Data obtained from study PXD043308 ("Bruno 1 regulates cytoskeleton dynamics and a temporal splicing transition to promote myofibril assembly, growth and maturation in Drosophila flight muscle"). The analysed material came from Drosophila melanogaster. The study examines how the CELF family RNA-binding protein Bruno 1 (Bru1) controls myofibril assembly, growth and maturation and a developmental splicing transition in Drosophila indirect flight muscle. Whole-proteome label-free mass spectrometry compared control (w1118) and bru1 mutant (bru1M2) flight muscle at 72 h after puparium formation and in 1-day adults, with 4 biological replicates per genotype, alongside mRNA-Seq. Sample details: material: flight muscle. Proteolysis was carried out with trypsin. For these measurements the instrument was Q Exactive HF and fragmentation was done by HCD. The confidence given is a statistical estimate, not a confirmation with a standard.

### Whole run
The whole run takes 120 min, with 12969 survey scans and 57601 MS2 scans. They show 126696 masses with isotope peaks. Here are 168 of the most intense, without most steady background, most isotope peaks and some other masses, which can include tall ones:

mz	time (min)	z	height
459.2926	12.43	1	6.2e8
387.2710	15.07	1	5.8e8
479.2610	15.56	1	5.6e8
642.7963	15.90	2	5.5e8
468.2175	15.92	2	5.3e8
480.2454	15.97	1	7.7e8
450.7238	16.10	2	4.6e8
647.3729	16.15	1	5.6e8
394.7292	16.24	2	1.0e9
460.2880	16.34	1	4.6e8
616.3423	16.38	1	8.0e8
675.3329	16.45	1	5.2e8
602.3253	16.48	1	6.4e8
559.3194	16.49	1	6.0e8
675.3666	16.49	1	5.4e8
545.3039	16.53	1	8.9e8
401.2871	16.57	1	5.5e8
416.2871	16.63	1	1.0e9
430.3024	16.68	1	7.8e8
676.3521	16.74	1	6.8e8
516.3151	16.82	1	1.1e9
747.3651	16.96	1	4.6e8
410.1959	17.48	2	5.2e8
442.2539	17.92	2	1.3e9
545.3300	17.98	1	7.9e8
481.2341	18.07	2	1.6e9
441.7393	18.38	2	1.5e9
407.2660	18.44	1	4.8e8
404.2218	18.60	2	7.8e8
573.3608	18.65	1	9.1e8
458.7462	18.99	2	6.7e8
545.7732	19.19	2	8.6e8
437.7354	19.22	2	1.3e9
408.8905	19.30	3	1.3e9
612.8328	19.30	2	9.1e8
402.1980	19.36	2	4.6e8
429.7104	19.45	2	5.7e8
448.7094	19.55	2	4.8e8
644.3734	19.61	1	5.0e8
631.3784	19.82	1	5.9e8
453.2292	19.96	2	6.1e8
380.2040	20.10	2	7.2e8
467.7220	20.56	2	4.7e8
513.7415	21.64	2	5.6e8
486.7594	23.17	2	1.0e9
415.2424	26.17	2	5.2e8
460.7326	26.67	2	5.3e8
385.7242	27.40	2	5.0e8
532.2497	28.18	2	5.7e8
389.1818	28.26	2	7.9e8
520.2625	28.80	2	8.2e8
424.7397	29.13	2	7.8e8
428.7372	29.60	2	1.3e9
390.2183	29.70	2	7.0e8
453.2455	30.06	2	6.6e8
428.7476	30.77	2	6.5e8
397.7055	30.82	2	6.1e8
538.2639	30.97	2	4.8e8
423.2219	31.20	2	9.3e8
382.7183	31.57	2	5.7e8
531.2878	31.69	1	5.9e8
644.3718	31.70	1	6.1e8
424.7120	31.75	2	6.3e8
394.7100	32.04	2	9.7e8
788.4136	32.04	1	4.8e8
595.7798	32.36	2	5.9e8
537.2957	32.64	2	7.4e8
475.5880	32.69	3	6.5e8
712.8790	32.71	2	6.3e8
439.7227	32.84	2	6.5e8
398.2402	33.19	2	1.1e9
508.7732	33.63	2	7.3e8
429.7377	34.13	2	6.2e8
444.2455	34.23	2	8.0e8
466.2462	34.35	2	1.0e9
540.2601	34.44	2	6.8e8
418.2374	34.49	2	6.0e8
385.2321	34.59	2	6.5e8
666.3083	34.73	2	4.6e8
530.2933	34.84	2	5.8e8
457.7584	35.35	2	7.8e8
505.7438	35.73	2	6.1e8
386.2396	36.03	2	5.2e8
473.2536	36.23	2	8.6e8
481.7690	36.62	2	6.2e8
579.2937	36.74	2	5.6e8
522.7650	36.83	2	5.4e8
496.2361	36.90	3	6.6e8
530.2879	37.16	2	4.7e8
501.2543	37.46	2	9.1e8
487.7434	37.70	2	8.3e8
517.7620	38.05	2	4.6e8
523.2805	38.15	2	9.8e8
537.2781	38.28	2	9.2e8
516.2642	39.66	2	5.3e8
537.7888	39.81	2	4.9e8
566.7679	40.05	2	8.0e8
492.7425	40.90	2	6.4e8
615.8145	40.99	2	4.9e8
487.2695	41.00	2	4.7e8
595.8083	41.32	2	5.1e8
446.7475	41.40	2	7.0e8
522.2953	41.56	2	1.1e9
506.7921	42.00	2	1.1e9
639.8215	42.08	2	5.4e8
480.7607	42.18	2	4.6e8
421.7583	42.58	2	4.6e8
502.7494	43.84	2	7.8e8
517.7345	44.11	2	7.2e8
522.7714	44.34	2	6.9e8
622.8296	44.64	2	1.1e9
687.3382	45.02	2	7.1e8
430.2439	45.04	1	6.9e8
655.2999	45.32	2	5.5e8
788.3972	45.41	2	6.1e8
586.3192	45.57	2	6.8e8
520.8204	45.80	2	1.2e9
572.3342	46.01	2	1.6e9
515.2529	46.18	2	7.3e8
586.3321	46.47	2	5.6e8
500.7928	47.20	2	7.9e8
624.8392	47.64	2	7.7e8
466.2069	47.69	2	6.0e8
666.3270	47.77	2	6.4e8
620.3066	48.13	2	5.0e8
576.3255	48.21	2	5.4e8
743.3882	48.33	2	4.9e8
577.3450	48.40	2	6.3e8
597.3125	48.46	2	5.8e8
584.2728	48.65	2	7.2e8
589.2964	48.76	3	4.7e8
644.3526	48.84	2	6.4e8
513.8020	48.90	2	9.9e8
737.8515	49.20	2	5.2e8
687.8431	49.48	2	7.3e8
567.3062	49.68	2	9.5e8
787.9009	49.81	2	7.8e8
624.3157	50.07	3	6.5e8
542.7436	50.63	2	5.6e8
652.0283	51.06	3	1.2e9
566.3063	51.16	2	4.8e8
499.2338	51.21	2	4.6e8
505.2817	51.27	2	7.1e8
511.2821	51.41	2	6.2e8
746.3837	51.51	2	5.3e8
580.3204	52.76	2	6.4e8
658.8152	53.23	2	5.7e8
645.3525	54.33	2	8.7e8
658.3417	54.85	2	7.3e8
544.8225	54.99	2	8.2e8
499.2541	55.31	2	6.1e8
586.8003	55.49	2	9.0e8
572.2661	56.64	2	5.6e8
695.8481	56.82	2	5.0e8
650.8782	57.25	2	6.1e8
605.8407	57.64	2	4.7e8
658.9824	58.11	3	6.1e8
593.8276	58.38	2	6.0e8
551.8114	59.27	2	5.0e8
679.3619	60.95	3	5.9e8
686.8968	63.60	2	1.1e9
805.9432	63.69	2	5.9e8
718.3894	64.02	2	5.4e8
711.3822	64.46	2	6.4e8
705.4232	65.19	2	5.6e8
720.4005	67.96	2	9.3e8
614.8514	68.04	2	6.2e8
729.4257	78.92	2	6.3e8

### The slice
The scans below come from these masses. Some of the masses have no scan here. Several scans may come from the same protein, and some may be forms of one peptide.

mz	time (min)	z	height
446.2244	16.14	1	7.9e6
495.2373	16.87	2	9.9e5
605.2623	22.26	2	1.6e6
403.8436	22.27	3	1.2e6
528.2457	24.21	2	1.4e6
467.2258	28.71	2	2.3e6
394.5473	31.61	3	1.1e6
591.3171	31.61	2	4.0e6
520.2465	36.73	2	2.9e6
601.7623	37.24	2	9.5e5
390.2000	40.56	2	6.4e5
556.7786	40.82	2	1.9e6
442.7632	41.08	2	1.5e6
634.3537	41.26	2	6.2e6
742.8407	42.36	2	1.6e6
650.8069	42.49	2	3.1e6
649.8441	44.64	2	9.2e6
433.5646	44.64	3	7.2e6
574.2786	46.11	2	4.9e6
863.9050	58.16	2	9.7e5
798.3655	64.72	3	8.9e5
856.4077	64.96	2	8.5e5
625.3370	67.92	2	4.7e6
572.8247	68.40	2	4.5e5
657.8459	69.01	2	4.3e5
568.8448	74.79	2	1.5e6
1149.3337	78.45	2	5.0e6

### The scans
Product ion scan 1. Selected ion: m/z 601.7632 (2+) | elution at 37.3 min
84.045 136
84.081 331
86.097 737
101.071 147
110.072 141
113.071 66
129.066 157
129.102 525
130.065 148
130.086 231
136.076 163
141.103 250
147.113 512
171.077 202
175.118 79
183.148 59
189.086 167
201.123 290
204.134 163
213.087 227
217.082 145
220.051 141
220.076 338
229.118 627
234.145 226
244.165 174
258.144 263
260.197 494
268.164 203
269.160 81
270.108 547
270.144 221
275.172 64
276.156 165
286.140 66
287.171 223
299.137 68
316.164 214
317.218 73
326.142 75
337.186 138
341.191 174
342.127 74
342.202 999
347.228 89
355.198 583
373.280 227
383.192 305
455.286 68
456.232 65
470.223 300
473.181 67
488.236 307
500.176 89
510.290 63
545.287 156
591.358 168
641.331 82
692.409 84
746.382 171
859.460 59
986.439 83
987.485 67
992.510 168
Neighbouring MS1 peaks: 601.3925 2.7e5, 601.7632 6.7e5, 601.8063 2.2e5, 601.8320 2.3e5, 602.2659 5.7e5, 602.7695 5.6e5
Putative peptide: TDGC[+57.0215]QMYLSK
Estimated probability: 0.99
Marked peaks: 147.11 y(1)+ | 234.15 y(2)+ | 347.23 y(3)+ | 510.29 y(4)+ | 641.33 y(5)+ | 986.44 y(8)+ | 217.08 b(2)+ | 129.10 y(1)-H2O+ | 130.09 y(1)-NH3+ | 189.09 a(2)+ | 84.05 imm. Q-NH3 | 84.08 imm. K-NH3 | 86.10 imm. L/I | 101.07 imm. Q | 136.08 imm. Y
Likely co-fragmented peptide: IPGGADTPPHLK [z=2] - 260.20 y(2)+ | 268.16 b(3)+ | 591.36 y(5)+ | 692.41 y(6)+ | 992.51 y(10)+

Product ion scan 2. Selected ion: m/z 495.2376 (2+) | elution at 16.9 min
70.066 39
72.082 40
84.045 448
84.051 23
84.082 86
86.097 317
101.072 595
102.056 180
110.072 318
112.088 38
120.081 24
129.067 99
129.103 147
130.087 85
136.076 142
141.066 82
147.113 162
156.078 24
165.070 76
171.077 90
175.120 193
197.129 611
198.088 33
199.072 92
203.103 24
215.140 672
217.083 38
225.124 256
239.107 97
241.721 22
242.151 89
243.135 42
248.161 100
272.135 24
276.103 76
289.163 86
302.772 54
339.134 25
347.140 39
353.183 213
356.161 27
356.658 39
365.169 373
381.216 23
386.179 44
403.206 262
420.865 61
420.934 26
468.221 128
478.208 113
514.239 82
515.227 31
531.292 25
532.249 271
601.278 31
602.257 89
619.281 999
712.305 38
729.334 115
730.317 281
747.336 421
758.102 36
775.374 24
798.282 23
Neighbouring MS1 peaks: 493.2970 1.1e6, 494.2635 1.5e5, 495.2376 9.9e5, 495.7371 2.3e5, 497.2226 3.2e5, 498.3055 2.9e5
Putative peptide: ELQSENNR
Estimated probability: 0.99
Marked peaks: 175.12 y(1)+ | 289.16 y(2)+ | 403.21 y(3)+ | 532.25 y(4)+ | 619.28 y(5)+ | 747.34 y(6)+ | 243.14 b(2)+ | 272.14 y(2)-NH3+ | 386.18 y(3)-NH3+ | 514.24 y(4)-H2O+ | 515.23 y(4)-NH3+ | 602.26 y(5)-NH3+ | 729.33 y(6)-H2O+ | 730.32 y(6)-NH3+ | 365.17 y(6)-H2O++ | 225.12 b(2)-H2O+ | 353.18 b(3)-H2O+ | 102.06 a(1)+ | 215.14 a(2)+ | 199.07 SE-H2O internal | 217.08 SE internal | 242.15 LQ internal | 84.05 imm. E-H2O | 86.10 imm. L/I | 101.07 imm. Q | 112.09 imm. R-NH3

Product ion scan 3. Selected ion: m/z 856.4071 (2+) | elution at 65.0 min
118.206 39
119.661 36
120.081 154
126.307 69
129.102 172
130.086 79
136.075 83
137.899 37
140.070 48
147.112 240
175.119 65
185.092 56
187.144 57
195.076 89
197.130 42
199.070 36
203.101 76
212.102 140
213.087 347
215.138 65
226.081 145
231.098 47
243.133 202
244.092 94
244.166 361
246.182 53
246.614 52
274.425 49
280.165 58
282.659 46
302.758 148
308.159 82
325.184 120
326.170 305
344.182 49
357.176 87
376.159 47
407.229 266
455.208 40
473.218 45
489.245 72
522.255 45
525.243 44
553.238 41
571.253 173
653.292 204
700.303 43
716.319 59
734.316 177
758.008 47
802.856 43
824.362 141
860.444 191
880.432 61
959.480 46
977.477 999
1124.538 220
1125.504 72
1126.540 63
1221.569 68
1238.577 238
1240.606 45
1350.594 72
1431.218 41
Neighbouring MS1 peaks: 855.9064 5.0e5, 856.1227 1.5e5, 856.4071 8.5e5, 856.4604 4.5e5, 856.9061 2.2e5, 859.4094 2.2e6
Putative peptide: ETLENFPNIMDYPK at M+1
Estimated probability: 0.99
Marked peaks: 147.11 y(1)+ | 244.17 y(2)+ | 407.23 y(3)+ | 522.26 y(4)+ | 653.29 y(5)+ | 880.43 y(7)+ | 977.48 y(8)+ | 489.25 y(8)++ | 1124.54 y(9)+ | 1238.58 y(10)+ | 231.10 b(2)+ | 344.18 b(3)+ | 473.22 b(4)+ | 129.10 y(1)-H2O+ | 130.09 y(1)-NH3+ | 959.48 y(8)-H2O+ | 1221.57 y(10)-NH3+ | 1350.59 y(11)-NH3+ | 213.09 b(2)-H2O+ | 326.17 b(3)-H2O+ | 455.21 b(4)-H2O+ | 716.32 b(6)-H2O+ | 203.10 a(2)+ | 187.14 TL-CO internal | 197.13 TL-H2O internal | 212.10 PN internal | 215.14 TL internal | 226.08 EN-H2O internal | 243.13 LE internal | 244.09 EN internal | 325.18 PNI internal | 357.18 LEN internal | 571.25 PNIMD internal | 734.32 PNIMDY internal | 120.08 imm. F | 136.08 imm. Y

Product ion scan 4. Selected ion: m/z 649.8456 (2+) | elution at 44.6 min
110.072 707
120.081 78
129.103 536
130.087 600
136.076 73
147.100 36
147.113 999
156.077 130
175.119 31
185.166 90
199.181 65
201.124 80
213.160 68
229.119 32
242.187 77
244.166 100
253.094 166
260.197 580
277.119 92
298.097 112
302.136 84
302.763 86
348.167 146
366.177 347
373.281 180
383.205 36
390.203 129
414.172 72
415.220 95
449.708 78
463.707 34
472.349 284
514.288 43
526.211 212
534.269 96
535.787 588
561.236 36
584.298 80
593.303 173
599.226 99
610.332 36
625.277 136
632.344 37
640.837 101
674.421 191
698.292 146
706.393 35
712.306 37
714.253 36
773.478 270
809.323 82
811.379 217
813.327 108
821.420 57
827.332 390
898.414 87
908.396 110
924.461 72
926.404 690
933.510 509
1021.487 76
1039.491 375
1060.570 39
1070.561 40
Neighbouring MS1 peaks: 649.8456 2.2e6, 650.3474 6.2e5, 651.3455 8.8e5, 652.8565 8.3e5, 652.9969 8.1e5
Putative peptide: LDHC[+57.0215]VSDVLIK
Estimated probability: 0.99
Marked peaks: 147.11 y(1)+ | 260.20 y(2)+ | 373.28 y(3)+ | 472.35 y(4)+ | 773.48 y(7)+ | 933.51 y(8)+ | 1070.56 y(9)+ | 535.79 y(9)++ | 593.30 y(10)++ | 229.12 b(2)+ | 366.18 b(3)+ | 526.21 b(4)+ | 625.28 b(5)+ | 712.31 b(6)+ | 827.33 b(7)+ | 414.17 b(7)++ | 926.40 b(8)+ | 463.71 b(8)++ | 1039.49 b(9)+ | 129.10 y(1)-H2O+ | 130.09 y(1)-NH3+ | 242.19 y(2)-H2O+ | 584.30 y(10)-H2O++ | 348.17 b(3)-H2O+ | 809.32 b(7)-H2O+ | 908.40 b(8)-H2O+ | 1021.49 b(9)-H2O+ | 201.12 a(2)+ | 898.41 a(8)+ | 640.84 prec-H2O++ | 185.17 VL-CO internal | 213.16 VL internal | 253.09 DH internal | 298.10 HC[+57.0215] internal | 302.14 VSD internal | 415.22 SDVL internal | 110.07 imm. H

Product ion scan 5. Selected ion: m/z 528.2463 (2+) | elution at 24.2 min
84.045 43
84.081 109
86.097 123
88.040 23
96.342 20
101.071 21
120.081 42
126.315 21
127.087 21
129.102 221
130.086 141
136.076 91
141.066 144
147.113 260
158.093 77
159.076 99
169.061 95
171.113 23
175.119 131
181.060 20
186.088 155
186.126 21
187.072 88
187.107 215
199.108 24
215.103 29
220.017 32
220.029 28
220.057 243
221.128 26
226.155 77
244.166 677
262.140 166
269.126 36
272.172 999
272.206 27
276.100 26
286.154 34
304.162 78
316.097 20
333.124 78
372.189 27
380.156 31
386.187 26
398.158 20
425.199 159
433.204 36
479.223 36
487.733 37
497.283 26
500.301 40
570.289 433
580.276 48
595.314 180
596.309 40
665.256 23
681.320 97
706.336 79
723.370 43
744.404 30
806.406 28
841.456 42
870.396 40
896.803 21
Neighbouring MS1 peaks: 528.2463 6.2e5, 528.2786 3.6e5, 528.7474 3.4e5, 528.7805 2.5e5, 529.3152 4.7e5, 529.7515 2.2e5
Putative peptide: ANM[+15.9949]QGLYDK
Estimated probability: 0.99
Marked peaks: 147.11 y(1)+ | 262.14 y(2)+ | 595.31 y(5)+ | 723.37 y(6)+ | 870.40 y(7)+ | 186.09 b(2)+ | 333.12 b(3)+ | 129.10 y(1)-H2O+ | 130.09 y(1)-NH3+ | 706.34 y(6)-NH3+ | 806.41 y(7)-CH4SO+ | 169.06 b(2)-NH3+ | 269.13 b(3)-CH4SO+ | 316.10 b(3)-NH3+ | 158.09 a(2)+ | 84.05 imm. Q-NH3 | 84.08 imm. K-NH3 | 86.10 imm. L/I | 88.04 imm. D | 101.07 imm. Q | 136.08 imm. Y

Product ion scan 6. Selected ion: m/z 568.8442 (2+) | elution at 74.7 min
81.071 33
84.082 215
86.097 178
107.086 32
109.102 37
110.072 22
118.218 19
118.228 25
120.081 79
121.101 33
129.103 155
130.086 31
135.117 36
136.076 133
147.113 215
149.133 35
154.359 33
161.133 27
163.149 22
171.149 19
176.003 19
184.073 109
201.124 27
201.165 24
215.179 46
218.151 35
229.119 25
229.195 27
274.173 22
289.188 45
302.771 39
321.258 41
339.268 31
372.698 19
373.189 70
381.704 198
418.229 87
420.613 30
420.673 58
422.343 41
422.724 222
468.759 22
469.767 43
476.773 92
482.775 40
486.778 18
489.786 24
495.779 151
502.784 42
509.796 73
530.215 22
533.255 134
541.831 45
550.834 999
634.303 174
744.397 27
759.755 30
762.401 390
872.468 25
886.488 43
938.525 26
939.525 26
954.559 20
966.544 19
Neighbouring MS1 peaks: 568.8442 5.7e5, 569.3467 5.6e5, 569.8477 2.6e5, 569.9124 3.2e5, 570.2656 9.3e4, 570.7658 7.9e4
Putative peptide: no peptide assigned

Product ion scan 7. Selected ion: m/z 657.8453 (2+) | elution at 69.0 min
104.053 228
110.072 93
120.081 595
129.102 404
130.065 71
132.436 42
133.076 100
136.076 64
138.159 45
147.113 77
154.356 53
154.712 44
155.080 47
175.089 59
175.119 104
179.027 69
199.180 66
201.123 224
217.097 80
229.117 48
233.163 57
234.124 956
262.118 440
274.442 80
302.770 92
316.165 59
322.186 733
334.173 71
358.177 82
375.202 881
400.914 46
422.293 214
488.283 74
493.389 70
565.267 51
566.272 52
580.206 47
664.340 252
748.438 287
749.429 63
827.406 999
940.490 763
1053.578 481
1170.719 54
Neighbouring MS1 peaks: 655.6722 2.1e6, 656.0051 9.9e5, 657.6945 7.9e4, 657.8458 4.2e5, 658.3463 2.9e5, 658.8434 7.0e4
Putative peptide: NFLIYVQDFR
Estimated probability: 0.99
Marked peaks: 175.12 y(1)+ | 322.19 y(2)+ | 565.27 y(4)+ | 664.34 y(5)+ | 827.41 y(6)+ | 940.49 y(7)+ | 1053.58 y(8)+ | 262.12 b(2)+ | 375.20 b(3)+ | 488.28 b(4)+ | 358.18 b(3)-NH3+ | 234.12 a(2)+ | 120.08 imm. F | 136.08 imm. Y

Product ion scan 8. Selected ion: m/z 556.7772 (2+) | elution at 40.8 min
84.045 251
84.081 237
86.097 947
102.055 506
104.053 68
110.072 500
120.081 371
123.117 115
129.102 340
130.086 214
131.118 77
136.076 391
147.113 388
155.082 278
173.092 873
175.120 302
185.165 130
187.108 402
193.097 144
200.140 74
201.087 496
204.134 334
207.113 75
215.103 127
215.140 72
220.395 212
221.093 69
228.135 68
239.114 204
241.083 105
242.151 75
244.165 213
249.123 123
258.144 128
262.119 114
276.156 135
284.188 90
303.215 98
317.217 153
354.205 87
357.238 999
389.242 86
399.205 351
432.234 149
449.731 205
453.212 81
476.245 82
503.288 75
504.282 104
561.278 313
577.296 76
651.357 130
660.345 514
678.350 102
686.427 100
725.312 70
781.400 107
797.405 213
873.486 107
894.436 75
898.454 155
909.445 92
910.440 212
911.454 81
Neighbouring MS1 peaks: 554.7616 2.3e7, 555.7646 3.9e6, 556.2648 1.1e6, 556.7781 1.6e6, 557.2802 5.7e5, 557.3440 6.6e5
Putative peptide: DVTHVEWAR
Estimated probability: 0.99
Marked peaks: 175.12 y(1)+ | 432.23 y(3)+ | 561.28 y(4)+ | 660.35 y(5)+ | 797.41 y(6)+ | 399.21 y(6)++ | 898.45 y(7)+ | 449.73 y(7)++ | 215.10 b(2)+ | 453.21 b(4)+ | 187.11 a(2)+ | 84.05 imm. E-H2O | 102.06 imm. E | 110.07 imm. H

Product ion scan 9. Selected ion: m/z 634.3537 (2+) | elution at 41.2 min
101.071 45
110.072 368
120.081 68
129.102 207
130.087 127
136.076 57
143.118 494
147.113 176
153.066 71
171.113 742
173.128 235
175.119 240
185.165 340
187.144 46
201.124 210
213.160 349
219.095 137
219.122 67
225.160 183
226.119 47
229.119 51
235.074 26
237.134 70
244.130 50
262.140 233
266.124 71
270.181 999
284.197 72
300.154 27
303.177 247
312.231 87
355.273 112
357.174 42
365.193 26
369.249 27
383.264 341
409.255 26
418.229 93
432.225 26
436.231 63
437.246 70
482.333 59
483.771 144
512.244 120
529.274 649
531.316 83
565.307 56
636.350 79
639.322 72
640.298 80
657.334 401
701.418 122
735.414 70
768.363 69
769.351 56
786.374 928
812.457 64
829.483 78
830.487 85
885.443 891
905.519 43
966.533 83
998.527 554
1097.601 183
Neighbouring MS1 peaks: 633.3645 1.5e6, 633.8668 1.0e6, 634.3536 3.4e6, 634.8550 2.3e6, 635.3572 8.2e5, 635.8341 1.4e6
Putative peptide: AVVLVEQPEQR
Estimated probability: 0.99
Marked peaks: 175.12 y(1)+ | 303.18 y(2)+ | 432.23 y(3)+ | 529.27 y(4)+ | 657.33 y(5)+ | 786.37 y(6)+ | 885.44 y(7)+ | 998.53 y(8)+ | 1097.60 y(9)+ | 171.11 b(2)+ | 270.18 b(3)+ | 383.26 b(4)+ | 482.33 b(5)+ | 512.24 y(4)-NH3+ | 639.32 y(5)-H2O+ | 768.36 y(6)-H2O+ | 769.35 y(6)-NH3+ | 143.12 a(2)+ | 355.27 a(4)+ | 185.17 VL-CO internal | 201.12 VE-CO internal | 213.16 VL internal | 226.12 QP internal | 229.12 VE internal | 312.23 VVL internal | 101.07 imm. Q

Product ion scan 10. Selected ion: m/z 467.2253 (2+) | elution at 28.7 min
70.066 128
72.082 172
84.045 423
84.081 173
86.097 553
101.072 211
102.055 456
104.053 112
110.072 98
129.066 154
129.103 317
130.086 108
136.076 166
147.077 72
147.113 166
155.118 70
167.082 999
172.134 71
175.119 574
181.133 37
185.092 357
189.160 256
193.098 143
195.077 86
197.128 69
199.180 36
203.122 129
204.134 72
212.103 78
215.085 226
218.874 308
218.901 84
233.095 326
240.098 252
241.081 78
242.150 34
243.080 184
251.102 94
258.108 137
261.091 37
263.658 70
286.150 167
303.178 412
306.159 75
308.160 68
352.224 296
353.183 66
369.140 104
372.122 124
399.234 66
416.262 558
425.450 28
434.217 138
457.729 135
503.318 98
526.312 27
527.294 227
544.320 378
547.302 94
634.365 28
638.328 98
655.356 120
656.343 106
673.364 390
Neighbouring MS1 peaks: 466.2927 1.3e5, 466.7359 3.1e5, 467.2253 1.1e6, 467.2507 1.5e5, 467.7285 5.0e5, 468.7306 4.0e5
Putative peptide: EMEQLQR
Estimated probability: 0.99
Marked peaks: 175.12 y(1)+ | 303.18 y(2)+ | 416.26 y(3)+ | 544.32 y(4)+ | 673.36 y(5)+ | 261.09 b(2)+ | 286.15 y(2)-NH3+ | 399.23 y(3)-NH3+ | 526.31 y(4)-H2O+ | 527.29 y(4)-NH3+ | 655.36 y(5)-H2O+ | 656.34 y(5)-NH3+ | 243.08 b(2)-H2O+ | 372.12 b(3)-H2O+ | 102.06 a(1)+ | 233.10 a(2)+ | 240.10 EQ-H2O internal | 242.15 QL internal | 258.11 EQ internal | 84.05 imm. E-H2O | 86.10 imm. L/I | 101.07 imm. Q | 104.05 imm. M

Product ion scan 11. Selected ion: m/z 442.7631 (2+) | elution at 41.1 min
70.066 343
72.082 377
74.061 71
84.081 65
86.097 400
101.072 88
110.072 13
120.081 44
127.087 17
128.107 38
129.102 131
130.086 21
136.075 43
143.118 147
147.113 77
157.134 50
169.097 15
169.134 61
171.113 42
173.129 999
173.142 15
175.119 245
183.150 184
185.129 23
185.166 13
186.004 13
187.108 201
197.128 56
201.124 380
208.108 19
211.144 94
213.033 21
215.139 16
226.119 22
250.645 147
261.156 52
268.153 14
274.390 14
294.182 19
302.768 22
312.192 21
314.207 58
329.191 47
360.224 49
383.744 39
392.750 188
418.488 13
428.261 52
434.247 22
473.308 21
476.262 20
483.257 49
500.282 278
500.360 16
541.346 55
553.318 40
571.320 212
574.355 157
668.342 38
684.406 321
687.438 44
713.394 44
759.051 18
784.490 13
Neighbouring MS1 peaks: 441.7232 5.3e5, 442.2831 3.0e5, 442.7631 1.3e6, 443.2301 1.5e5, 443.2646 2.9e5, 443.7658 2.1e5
Putative peptide: TVIAPLDR
Estimated probability: 0.90
Marked peaks: 175.12 y(1)+ | 500.28 y(4)+ | 250.65 y(4)++ | 571.32 y(5)+ | 684.41 y(6)+ | 201.12 b(2)+ | 314.21 b(3)+ | 483.26 y(4)-NH3+ | 74.06 a(1)+ | 173.13 a(2)+ | 434.25 prec-NH3++ | 157.13 IA-CO internal | 169.10 AP internal | 183.15 PL-CO internal | 185.13 IA internal | 211.14 PL internal | 70.07 imm. P | 72.08 imm. V | 86.10 imm. L/I

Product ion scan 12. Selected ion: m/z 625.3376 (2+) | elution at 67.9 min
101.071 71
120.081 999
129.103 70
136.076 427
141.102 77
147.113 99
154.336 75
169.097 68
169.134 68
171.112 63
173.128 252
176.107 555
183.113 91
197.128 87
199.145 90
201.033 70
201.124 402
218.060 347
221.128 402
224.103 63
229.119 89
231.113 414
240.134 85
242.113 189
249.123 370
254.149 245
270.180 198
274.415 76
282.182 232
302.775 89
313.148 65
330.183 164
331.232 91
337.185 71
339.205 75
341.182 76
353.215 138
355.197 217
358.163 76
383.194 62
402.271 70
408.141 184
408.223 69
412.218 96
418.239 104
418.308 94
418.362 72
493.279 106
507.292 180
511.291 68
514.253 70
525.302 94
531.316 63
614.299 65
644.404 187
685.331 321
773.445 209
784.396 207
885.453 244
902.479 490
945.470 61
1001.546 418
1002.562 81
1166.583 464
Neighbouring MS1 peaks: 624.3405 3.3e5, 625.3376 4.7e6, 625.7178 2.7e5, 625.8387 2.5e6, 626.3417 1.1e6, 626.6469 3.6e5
Putative peptide: FTVEELEAALK
Estimated probability: 0.99
Marked peaks: 147.11 y(1)+ | 331.23 y(3)+ | 402.27 y(4)+ | 531.32 y(5)+ | 644.40 y(6)+ | 773.45 y(7)+ | 902.48 y(8)+ | 1001.55 y(9)+ | 249.12 b(2)+ | 129.10 y(1)-H2O+ | 885.45 y(8)-NH3+ | 231.11 b(2)-H2O+ | 330.18 b(3)-H2O+ | 221.13 a(2)+ | 358.16 VEE internal | 120.08 imm. F

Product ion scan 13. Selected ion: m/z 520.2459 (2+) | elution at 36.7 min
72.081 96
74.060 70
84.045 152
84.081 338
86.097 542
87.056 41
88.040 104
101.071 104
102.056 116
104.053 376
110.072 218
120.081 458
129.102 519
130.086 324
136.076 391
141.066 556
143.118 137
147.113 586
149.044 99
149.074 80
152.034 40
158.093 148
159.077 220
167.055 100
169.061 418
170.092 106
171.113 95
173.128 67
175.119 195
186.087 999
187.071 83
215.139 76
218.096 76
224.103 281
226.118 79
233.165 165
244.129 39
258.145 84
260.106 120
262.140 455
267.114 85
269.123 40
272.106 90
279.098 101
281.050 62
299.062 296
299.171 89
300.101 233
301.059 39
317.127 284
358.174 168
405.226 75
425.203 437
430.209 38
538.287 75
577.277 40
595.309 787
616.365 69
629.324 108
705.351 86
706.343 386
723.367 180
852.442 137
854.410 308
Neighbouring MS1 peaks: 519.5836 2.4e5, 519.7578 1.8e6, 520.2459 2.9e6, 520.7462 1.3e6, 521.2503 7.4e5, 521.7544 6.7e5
Relative to scan 5, this peptide measures about 16.00 Da lighter. Shared peaks include scan 5's b(2)+, y(1)+, y(2)+, y(5)+ and y(6)+. Shifted by that mass: that scan's b(3)+ to 317.13, y(7)+ to 854.41.
Putative peptide: ANMQGLYDK
Estimated probability: 0.99
Marked peaks: 147.11 y(1)+ | 262.14 y(2)+ | 425.20 y(3)+ | 538.29 y(4)+ | 595.31 y(5)+ | 723.37 y(6)+ | 854.41 y(7)+ | 186.09 b(2)+ | 317.13 b(3)+ | 129.10 y(1)-H2O+ | 130.09 y(1)-NH3+ | 244.13 y(2)-H2O+ | 705.35 y(6)-H2O+ | 706.34 y(6)-NH3+ | 169.06 b(2)-NH3+ | 300.10 b(3)-NH3+ | 158.09 a(2)+ | 143.12 GL-CO internal | 171.11 GL internal | 260.11 MQ internal | 279.10 YD internal | 299.17 QGL internal | 430.21 MQGL internal | 84.05 imm. Q-NH3 | 84.08 imm. K-NH3 | 86.10 imm. L/I | 87.06 imm. N | 88.04 imm. D | 101.07 imm. Q | 104.05 imm. M | 136.08 imm. Y

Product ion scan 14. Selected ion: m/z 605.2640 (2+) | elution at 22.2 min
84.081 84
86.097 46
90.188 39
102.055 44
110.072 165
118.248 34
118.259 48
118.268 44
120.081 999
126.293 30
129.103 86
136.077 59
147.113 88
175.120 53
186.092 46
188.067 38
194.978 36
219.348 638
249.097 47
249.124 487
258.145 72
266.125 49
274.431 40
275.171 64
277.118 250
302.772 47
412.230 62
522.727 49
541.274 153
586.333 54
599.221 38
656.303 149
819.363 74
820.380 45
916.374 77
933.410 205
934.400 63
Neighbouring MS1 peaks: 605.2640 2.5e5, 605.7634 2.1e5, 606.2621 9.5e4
Putative peptide: FENYDEHQK
Estimated probability: 0.99
Marked peaks: 147.11 y(1)+ | 275.17 y(2)+ | 412.23 y(3)+ | 541.27 y(4)+ | 656.30 y(5)+ | 819.36 y(6)+ | 933.41 y(7)+ | 277.12 b(2)+ | 129.10 y(1)-H2O+ | 258.15 y(2)-NH3+ | 916.37 y(7)-NH3+ | 522.73 y(8)-H2O++ | 249.12 a(2)+ | 266.13 HQ internal | 84.08 imm. K-NH3 | 102.06 imm. E | 110.07 imm. H | 120.08 imm. F | 136.08 imm. Y

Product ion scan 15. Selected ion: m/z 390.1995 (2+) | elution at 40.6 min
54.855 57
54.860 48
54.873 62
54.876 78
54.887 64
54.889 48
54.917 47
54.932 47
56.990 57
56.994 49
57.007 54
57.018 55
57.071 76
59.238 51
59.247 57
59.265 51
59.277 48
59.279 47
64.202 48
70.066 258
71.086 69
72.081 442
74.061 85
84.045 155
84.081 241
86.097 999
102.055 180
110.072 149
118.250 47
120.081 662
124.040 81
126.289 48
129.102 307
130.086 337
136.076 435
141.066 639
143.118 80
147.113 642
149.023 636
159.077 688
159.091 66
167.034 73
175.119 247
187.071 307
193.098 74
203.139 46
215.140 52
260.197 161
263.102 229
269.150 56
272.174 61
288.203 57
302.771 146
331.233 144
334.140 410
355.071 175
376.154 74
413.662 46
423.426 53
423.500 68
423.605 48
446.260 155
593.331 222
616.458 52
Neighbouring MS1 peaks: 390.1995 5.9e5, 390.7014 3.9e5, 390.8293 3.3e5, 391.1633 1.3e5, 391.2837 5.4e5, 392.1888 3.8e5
Putative peptide: GEFDALK
Estimated probability: 0.98
Marked peaks: 147.11 y(1)+ | 260.20 y(2)+ | 331.23 y(3)+ | 446.26 y(4)+ | 593.33 y(5)+ | 187.07 b(2)+ | 334.14 b(3)+ | 129.10 y(1)-H2O+ | 130.09 y(1)-NH3+ | 159.08 a(2)+ | 263.10 FD internal | 84.05 imm. E-H2O | 84.08 imm. K-NH3 | 86.10 imm. L/I | 102.06 imm. E | 120.08 imm. F

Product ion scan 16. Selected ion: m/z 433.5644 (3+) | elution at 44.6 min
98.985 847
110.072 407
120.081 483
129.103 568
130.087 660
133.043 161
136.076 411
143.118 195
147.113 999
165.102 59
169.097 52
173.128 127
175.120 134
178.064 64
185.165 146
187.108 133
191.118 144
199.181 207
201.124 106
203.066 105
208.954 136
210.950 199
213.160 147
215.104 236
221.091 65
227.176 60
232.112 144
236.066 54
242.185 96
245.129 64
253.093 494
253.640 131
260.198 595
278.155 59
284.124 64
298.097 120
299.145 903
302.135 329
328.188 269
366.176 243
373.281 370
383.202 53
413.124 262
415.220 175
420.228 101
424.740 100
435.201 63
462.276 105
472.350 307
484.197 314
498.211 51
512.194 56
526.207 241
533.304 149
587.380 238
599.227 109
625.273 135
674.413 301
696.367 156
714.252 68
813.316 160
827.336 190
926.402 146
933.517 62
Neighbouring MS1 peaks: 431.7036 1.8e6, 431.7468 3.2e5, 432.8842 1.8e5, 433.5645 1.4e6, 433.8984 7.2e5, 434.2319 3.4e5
Same neutral mass as scan 4, at another charge and at about the same time. Shared peaks include scan 4's b(5)+, b(7)+, b(8)+, y(1)+, y(2)+, y(3)+, y(4)+ and y(8)+.
Putative peptide: LDHC[+57.0215]VSDVLIK
Estimated probability: 0.99
Marked peaks: 147.11 y(1)+ | 260.20 y(2)+ | 373.28 y(3)+ | 472.35 y(4)+ | 587.38 y(5)+ | 674.41 y(6)+ | 933.52 y(8)+ | 366.18 b(3)+ | 526.21 b(4)+ | 625.27 b(5)+ | 827.34 b(7)+ | 926.40 b(8)+ | 129.10 y(1)-H2O+ | 130.09 y(1)-NH3+ | 242.19 y(2)-H2O+ | 201.12 a(2)+ | 498.21 a(4)+ | 284.12 VSD-H2O internal | 302.14 VSD internal | 328.19 DVL internal | 413.12 DHC[+57.0215] internal | 415.22 SDVL internal | 484.20 HC[+57.0215]VS internal | 512.19 DHC[+57.0215]V internal | 110.07 imm. H | 133.04 imm. C(cam)

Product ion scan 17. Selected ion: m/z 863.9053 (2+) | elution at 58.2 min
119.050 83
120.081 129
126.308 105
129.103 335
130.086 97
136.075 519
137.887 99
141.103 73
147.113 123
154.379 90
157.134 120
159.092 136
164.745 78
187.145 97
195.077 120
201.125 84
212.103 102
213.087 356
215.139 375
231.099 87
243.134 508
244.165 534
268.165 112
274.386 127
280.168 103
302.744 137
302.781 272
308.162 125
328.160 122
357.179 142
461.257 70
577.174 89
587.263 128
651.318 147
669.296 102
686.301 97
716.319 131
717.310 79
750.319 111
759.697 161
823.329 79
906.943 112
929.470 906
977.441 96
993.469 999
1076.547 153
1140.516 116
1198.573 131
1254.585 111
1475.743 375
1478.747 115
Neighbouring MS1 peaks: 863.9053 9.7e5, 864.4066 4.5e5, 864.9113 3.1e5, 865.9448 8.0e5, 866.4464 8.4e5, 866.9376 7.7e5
Putative peptide: ETLENFPNIM[+15.9949]DYPK
Estimated probability: 0.99
Marked peaks: 147.11 y(1)+ | 244.17 y(2)+ | 669.30 y(5)+ | 993.47 y(8)+ | 1254.59 y(10)+ | 231.10 b(2)+ | 587.26 b(5)+ | 129.10 y(1)-H2O+ | 130.09 y(1)-NH3+ | 929.47 y(8)-CH4SO+ | 1076.55 y(9)-CH4SO+ | 213.09 b(2)-H2O+ | 716.32 b(6)-H2O+ | 717.31 b(6)-NH3+ | 357.18 LEN internal | 750.32 PNIM[+15.9949]DY internal | 120.08 imm. F | 136.08 imm. Y

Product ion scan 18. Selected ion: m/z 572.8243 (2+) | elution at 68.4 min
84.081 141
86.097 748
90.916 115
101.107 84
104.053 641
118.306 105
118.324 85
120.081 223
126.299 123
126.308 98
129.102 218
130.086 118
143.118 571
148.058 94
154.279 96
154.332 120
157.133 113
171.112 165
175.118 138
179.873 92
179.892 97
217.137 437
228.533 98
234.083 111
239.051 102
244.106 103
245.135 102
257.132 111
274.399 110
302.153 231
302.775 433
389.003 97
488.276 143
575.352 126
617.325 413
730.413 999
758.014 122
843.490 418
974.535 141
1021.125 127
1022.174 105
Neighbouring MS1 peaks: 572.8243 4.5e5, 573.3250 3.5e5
Putative peptide: GIMILEELAR
Estimated probability: 0.99
Marked peaks: 175.12 y(1)+ | 488.28 y(4)+ | 617.33 y(5)+ | 730.41 y(6)+ | 843.49 y(7)+ | 974.54 y(8)+ | 171.11 b(2)+ | 302.15 b(3)+ | 143.12 a(2)+ | 86.10 imm. L/I | 104.05 imm. M

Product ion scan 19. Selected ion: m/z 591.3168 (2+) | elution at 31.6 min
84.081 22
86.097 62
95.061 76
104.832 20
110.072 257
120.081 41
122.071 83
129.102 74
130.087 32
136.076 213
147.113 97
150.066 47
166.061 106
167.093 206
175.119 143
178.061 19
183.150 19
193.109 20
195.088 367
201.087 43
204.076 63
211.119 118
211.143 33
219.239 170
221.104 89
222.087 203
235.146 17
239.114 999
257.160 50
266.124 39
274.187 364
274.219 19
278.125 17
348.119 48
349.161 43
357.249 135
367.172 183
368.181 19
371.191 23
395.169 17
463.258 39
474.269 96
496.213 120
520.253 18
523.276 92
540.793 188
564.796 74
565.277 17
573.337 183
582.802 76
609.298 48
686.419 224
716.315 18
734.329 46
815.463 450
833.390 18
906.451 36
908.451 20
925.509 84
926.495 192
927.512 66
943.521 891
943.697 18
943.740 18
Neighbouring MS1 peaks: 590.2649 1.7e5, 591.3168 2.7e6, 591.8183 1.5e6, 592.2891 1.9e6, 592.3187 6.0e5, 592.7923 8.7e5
Putative peptide: THQEIVAEVR
Estimated probability: 0.99
Marked peaks: 175.12 y(1)+ | 274.19 y(2)+ | 474.27 y(4)+ | 573.34 y(5)+ | 686.42 y(6)+ | 815.46 y(7)+ | 943.52 y(8)+ | 540.79 y(9)++ | 239.11 b(2)+ | 367.17 b(3)+ | 496.21 b(4)+ | 609.30 b(5)+ | 908.45 b(8)+ | 257.16 y(2)-NH3+ | 925.51 y(8)-H2O+ | 926.50 y(8)-NH3+ | 463.26 y(8)-H2O++ | 221.10 b(2)-H2O+ | 349.16 b(3)-H2O+ | 211.12 a(2)+ | 582.80 prec-NH3++ | 201.09 AE internal | 266.12 HQ internal | 371.19 QEI internal | 395.17 HQE internal | 86.10 imm. L/I | 110.07 imm. H

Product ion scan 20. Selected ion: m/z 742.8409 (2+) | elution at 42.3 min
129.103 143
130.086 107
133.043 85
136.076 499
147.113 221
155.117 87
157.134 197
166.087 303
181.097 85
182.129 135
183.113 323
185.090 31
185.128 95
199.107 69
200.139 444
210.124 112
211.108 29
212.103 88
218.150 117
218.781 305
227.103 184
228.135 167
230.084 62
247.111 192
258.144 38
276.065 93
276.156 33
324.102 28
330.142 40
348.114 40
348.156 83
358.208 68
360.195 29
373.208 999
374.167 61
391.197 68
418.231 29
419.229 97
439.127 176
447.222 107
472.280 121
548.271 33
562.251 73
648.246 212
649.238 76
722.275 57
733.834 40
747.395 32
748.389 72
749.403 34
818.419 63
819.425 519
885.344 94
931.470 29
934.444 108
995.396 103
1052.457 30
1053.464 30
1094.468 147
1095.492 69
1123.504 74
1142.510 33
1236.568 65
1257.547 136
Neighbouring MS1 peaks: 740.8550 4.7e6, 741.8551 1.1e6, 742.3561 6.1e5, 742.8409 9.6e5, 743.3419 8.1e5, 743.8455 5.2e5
Putative peptide: QVYC[+57.0215]DPSYVPEK
Estimated probability: 0.99
Marked peaks: 147.11 y(1)+ | 276.16 y(2)+ | 373.21 y(3)+ | 472.28 y(4)+ | 819.43 y(7)+ | 934.44 y(8)+ | 1257.55 y(10)+ | 228.14 b(2)+ | 391.20 b(3)+ | 129.10 y(1)-H2O+ | 130.09 y(1)-NH3+ | 258.14 y(2)-H2O+ | 210.12 b(2)-H2O+ | 211.11 b(2)-NH3+ | 374.17 b(3)-NH3+ | 648.25 b(5)-H2O+ | 995.40 b(8)-H2O+ | 200.14 a(2)+ | 733.83 prec-H2O++ | 185.09 PS internal | 199.11 PE-CO internal | 227.10 PE internal | 276.07 C[+57.0215]D internal | 324.10 YC[+57.0215] internal | 348.16 PSY internal | 439.13 YC[+57.0215]D internal | 447.22 PSYV internal | 133.04 imm. C(cam) | 136.08 imm. Y

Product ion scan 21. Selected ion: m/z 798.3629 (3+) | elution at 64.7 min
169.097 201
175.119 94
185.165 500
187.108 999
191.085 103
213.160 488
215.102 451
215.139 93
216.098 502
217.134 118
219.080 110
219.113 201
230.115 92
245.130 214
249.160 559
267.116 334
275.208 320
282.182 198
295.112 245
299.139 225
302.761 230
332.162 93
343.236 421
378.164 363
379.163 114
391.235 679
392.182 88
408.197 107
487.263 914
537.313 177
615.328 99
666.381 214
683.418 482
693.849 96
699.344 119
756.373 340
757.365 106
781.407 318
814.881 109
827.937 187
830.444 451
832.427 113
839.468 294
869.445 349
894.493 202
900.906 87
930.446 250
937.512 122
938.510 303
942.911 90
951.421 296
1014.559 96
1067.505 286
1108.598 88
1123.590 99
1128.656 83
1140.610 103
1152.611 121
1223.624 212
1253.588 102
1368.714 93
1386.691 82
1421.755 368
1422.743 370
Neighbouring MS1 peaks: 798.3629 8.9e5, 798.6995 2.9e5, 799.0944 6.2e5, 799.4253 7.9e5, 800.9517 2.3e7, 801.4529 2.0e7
Putative peptide: DVYLTGDFNNWHWESHPFK at M+1
Estimated probability: 0.99
Marked peaks: 391.24 y(3)+ | 615.33 y(5)+ | 930.45 y(7)+ | 1067.51 y(8)+ | 1253.59 y(9)+ | 814.88 y(12)++ | 900.91 y(14)++ | 951.42 y(15)++ | 215.10 b(2)+ | 378.16 b(3)+ | 942.91 y(15)-NH3++ | 187.11 a(2)+

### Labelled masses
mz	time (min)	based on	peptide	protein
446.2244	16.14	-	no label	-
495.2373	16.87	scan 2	ELQSENNR	CAH7
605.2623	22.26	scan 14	FENYDEHQK	CAH7
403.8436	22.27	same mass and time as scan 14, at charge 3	FENYDEHQK	CAH7
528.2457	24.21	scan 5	ANM[+15.9949]QGLYDK	Gdi
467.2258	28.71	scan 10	EMEQLQR	IP09348p (Q9VKU4)
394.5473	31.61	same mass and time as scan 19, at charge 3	THQEIVAEVR	IP09348p (Q9VKU4)
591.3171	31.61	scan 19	THQEIVAEVR	IP09348p (Q9VKU4)
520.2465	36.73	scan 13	ANMQGLYDK	Gdi
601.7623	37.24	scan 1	TDGC[+57.0215]QMYLSK	capt
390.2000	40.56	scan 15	GEFDALK	CAH7
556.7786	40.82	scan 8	DVTHVEWAR	capt
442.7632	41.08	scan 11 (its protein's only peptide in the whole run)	TVIAPLDR	DPCoAC (rests on one peptide)
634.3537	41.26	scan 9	AVVLVEQPEQR	CAH7
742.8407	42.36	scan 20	QVYC[+57.0215]DPSYVPEK	Gdi
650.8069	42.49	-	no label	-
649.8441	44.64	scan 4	LDHC[+57.0215]VSDVLIK	Mic10b
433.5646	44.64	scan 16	LDHC[+57.0215]VSDVLIK	Mic10b
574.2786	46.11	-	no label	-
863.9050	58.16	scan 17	ETLENFPNIM[+15.9949]DYPK	mRpL13
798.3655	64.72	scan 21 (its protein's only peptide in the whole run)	DVYLTGDFNNWHWESHPFK at M+1	AGBE-RA (rests on one peptide)
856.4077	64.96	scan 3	ETLENFPNIMDYPK at M+1	mRpL13
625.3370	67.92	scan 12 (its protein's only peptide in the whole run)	FTVEELEAALK	LUBEL (rests on one peptide)
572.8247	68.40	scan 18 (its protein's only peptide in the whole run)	GIMILEELAR	Fis1 (rests on one peptide)
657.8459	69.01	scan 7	NFLIYVQDFR	Gdi
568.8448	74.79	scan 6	no label	-
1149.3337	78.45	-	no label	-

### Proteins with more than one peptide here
- Scans 1 and 8: 2 peptides of Adenylyl cyclase-associated protein (capt, Q9VPX6). These scans cover residues 494-502 and 721-730 of its 783 residues.
- Scans 2, 9, 14 and 15: 4 peptides of Carbonic anhydrase (CAH7, Q9VH26). These scans cover residues 61-76 and 260-278 of its 304 residues.
- Scans 5, 7, 13 and 20: 3 peptides of Rab GDP dissociation inhibitor (Gdi, Q9VLB7). These scans cover residues 141-150, 165-173 and 279-290 of its 443 residues.
- Scans 10 and 19: 2 peptides of IP09348p (Dmel\CG13144, Q9VKU4). These scans cover residues 85-91 and 178-187 of its 291 residues.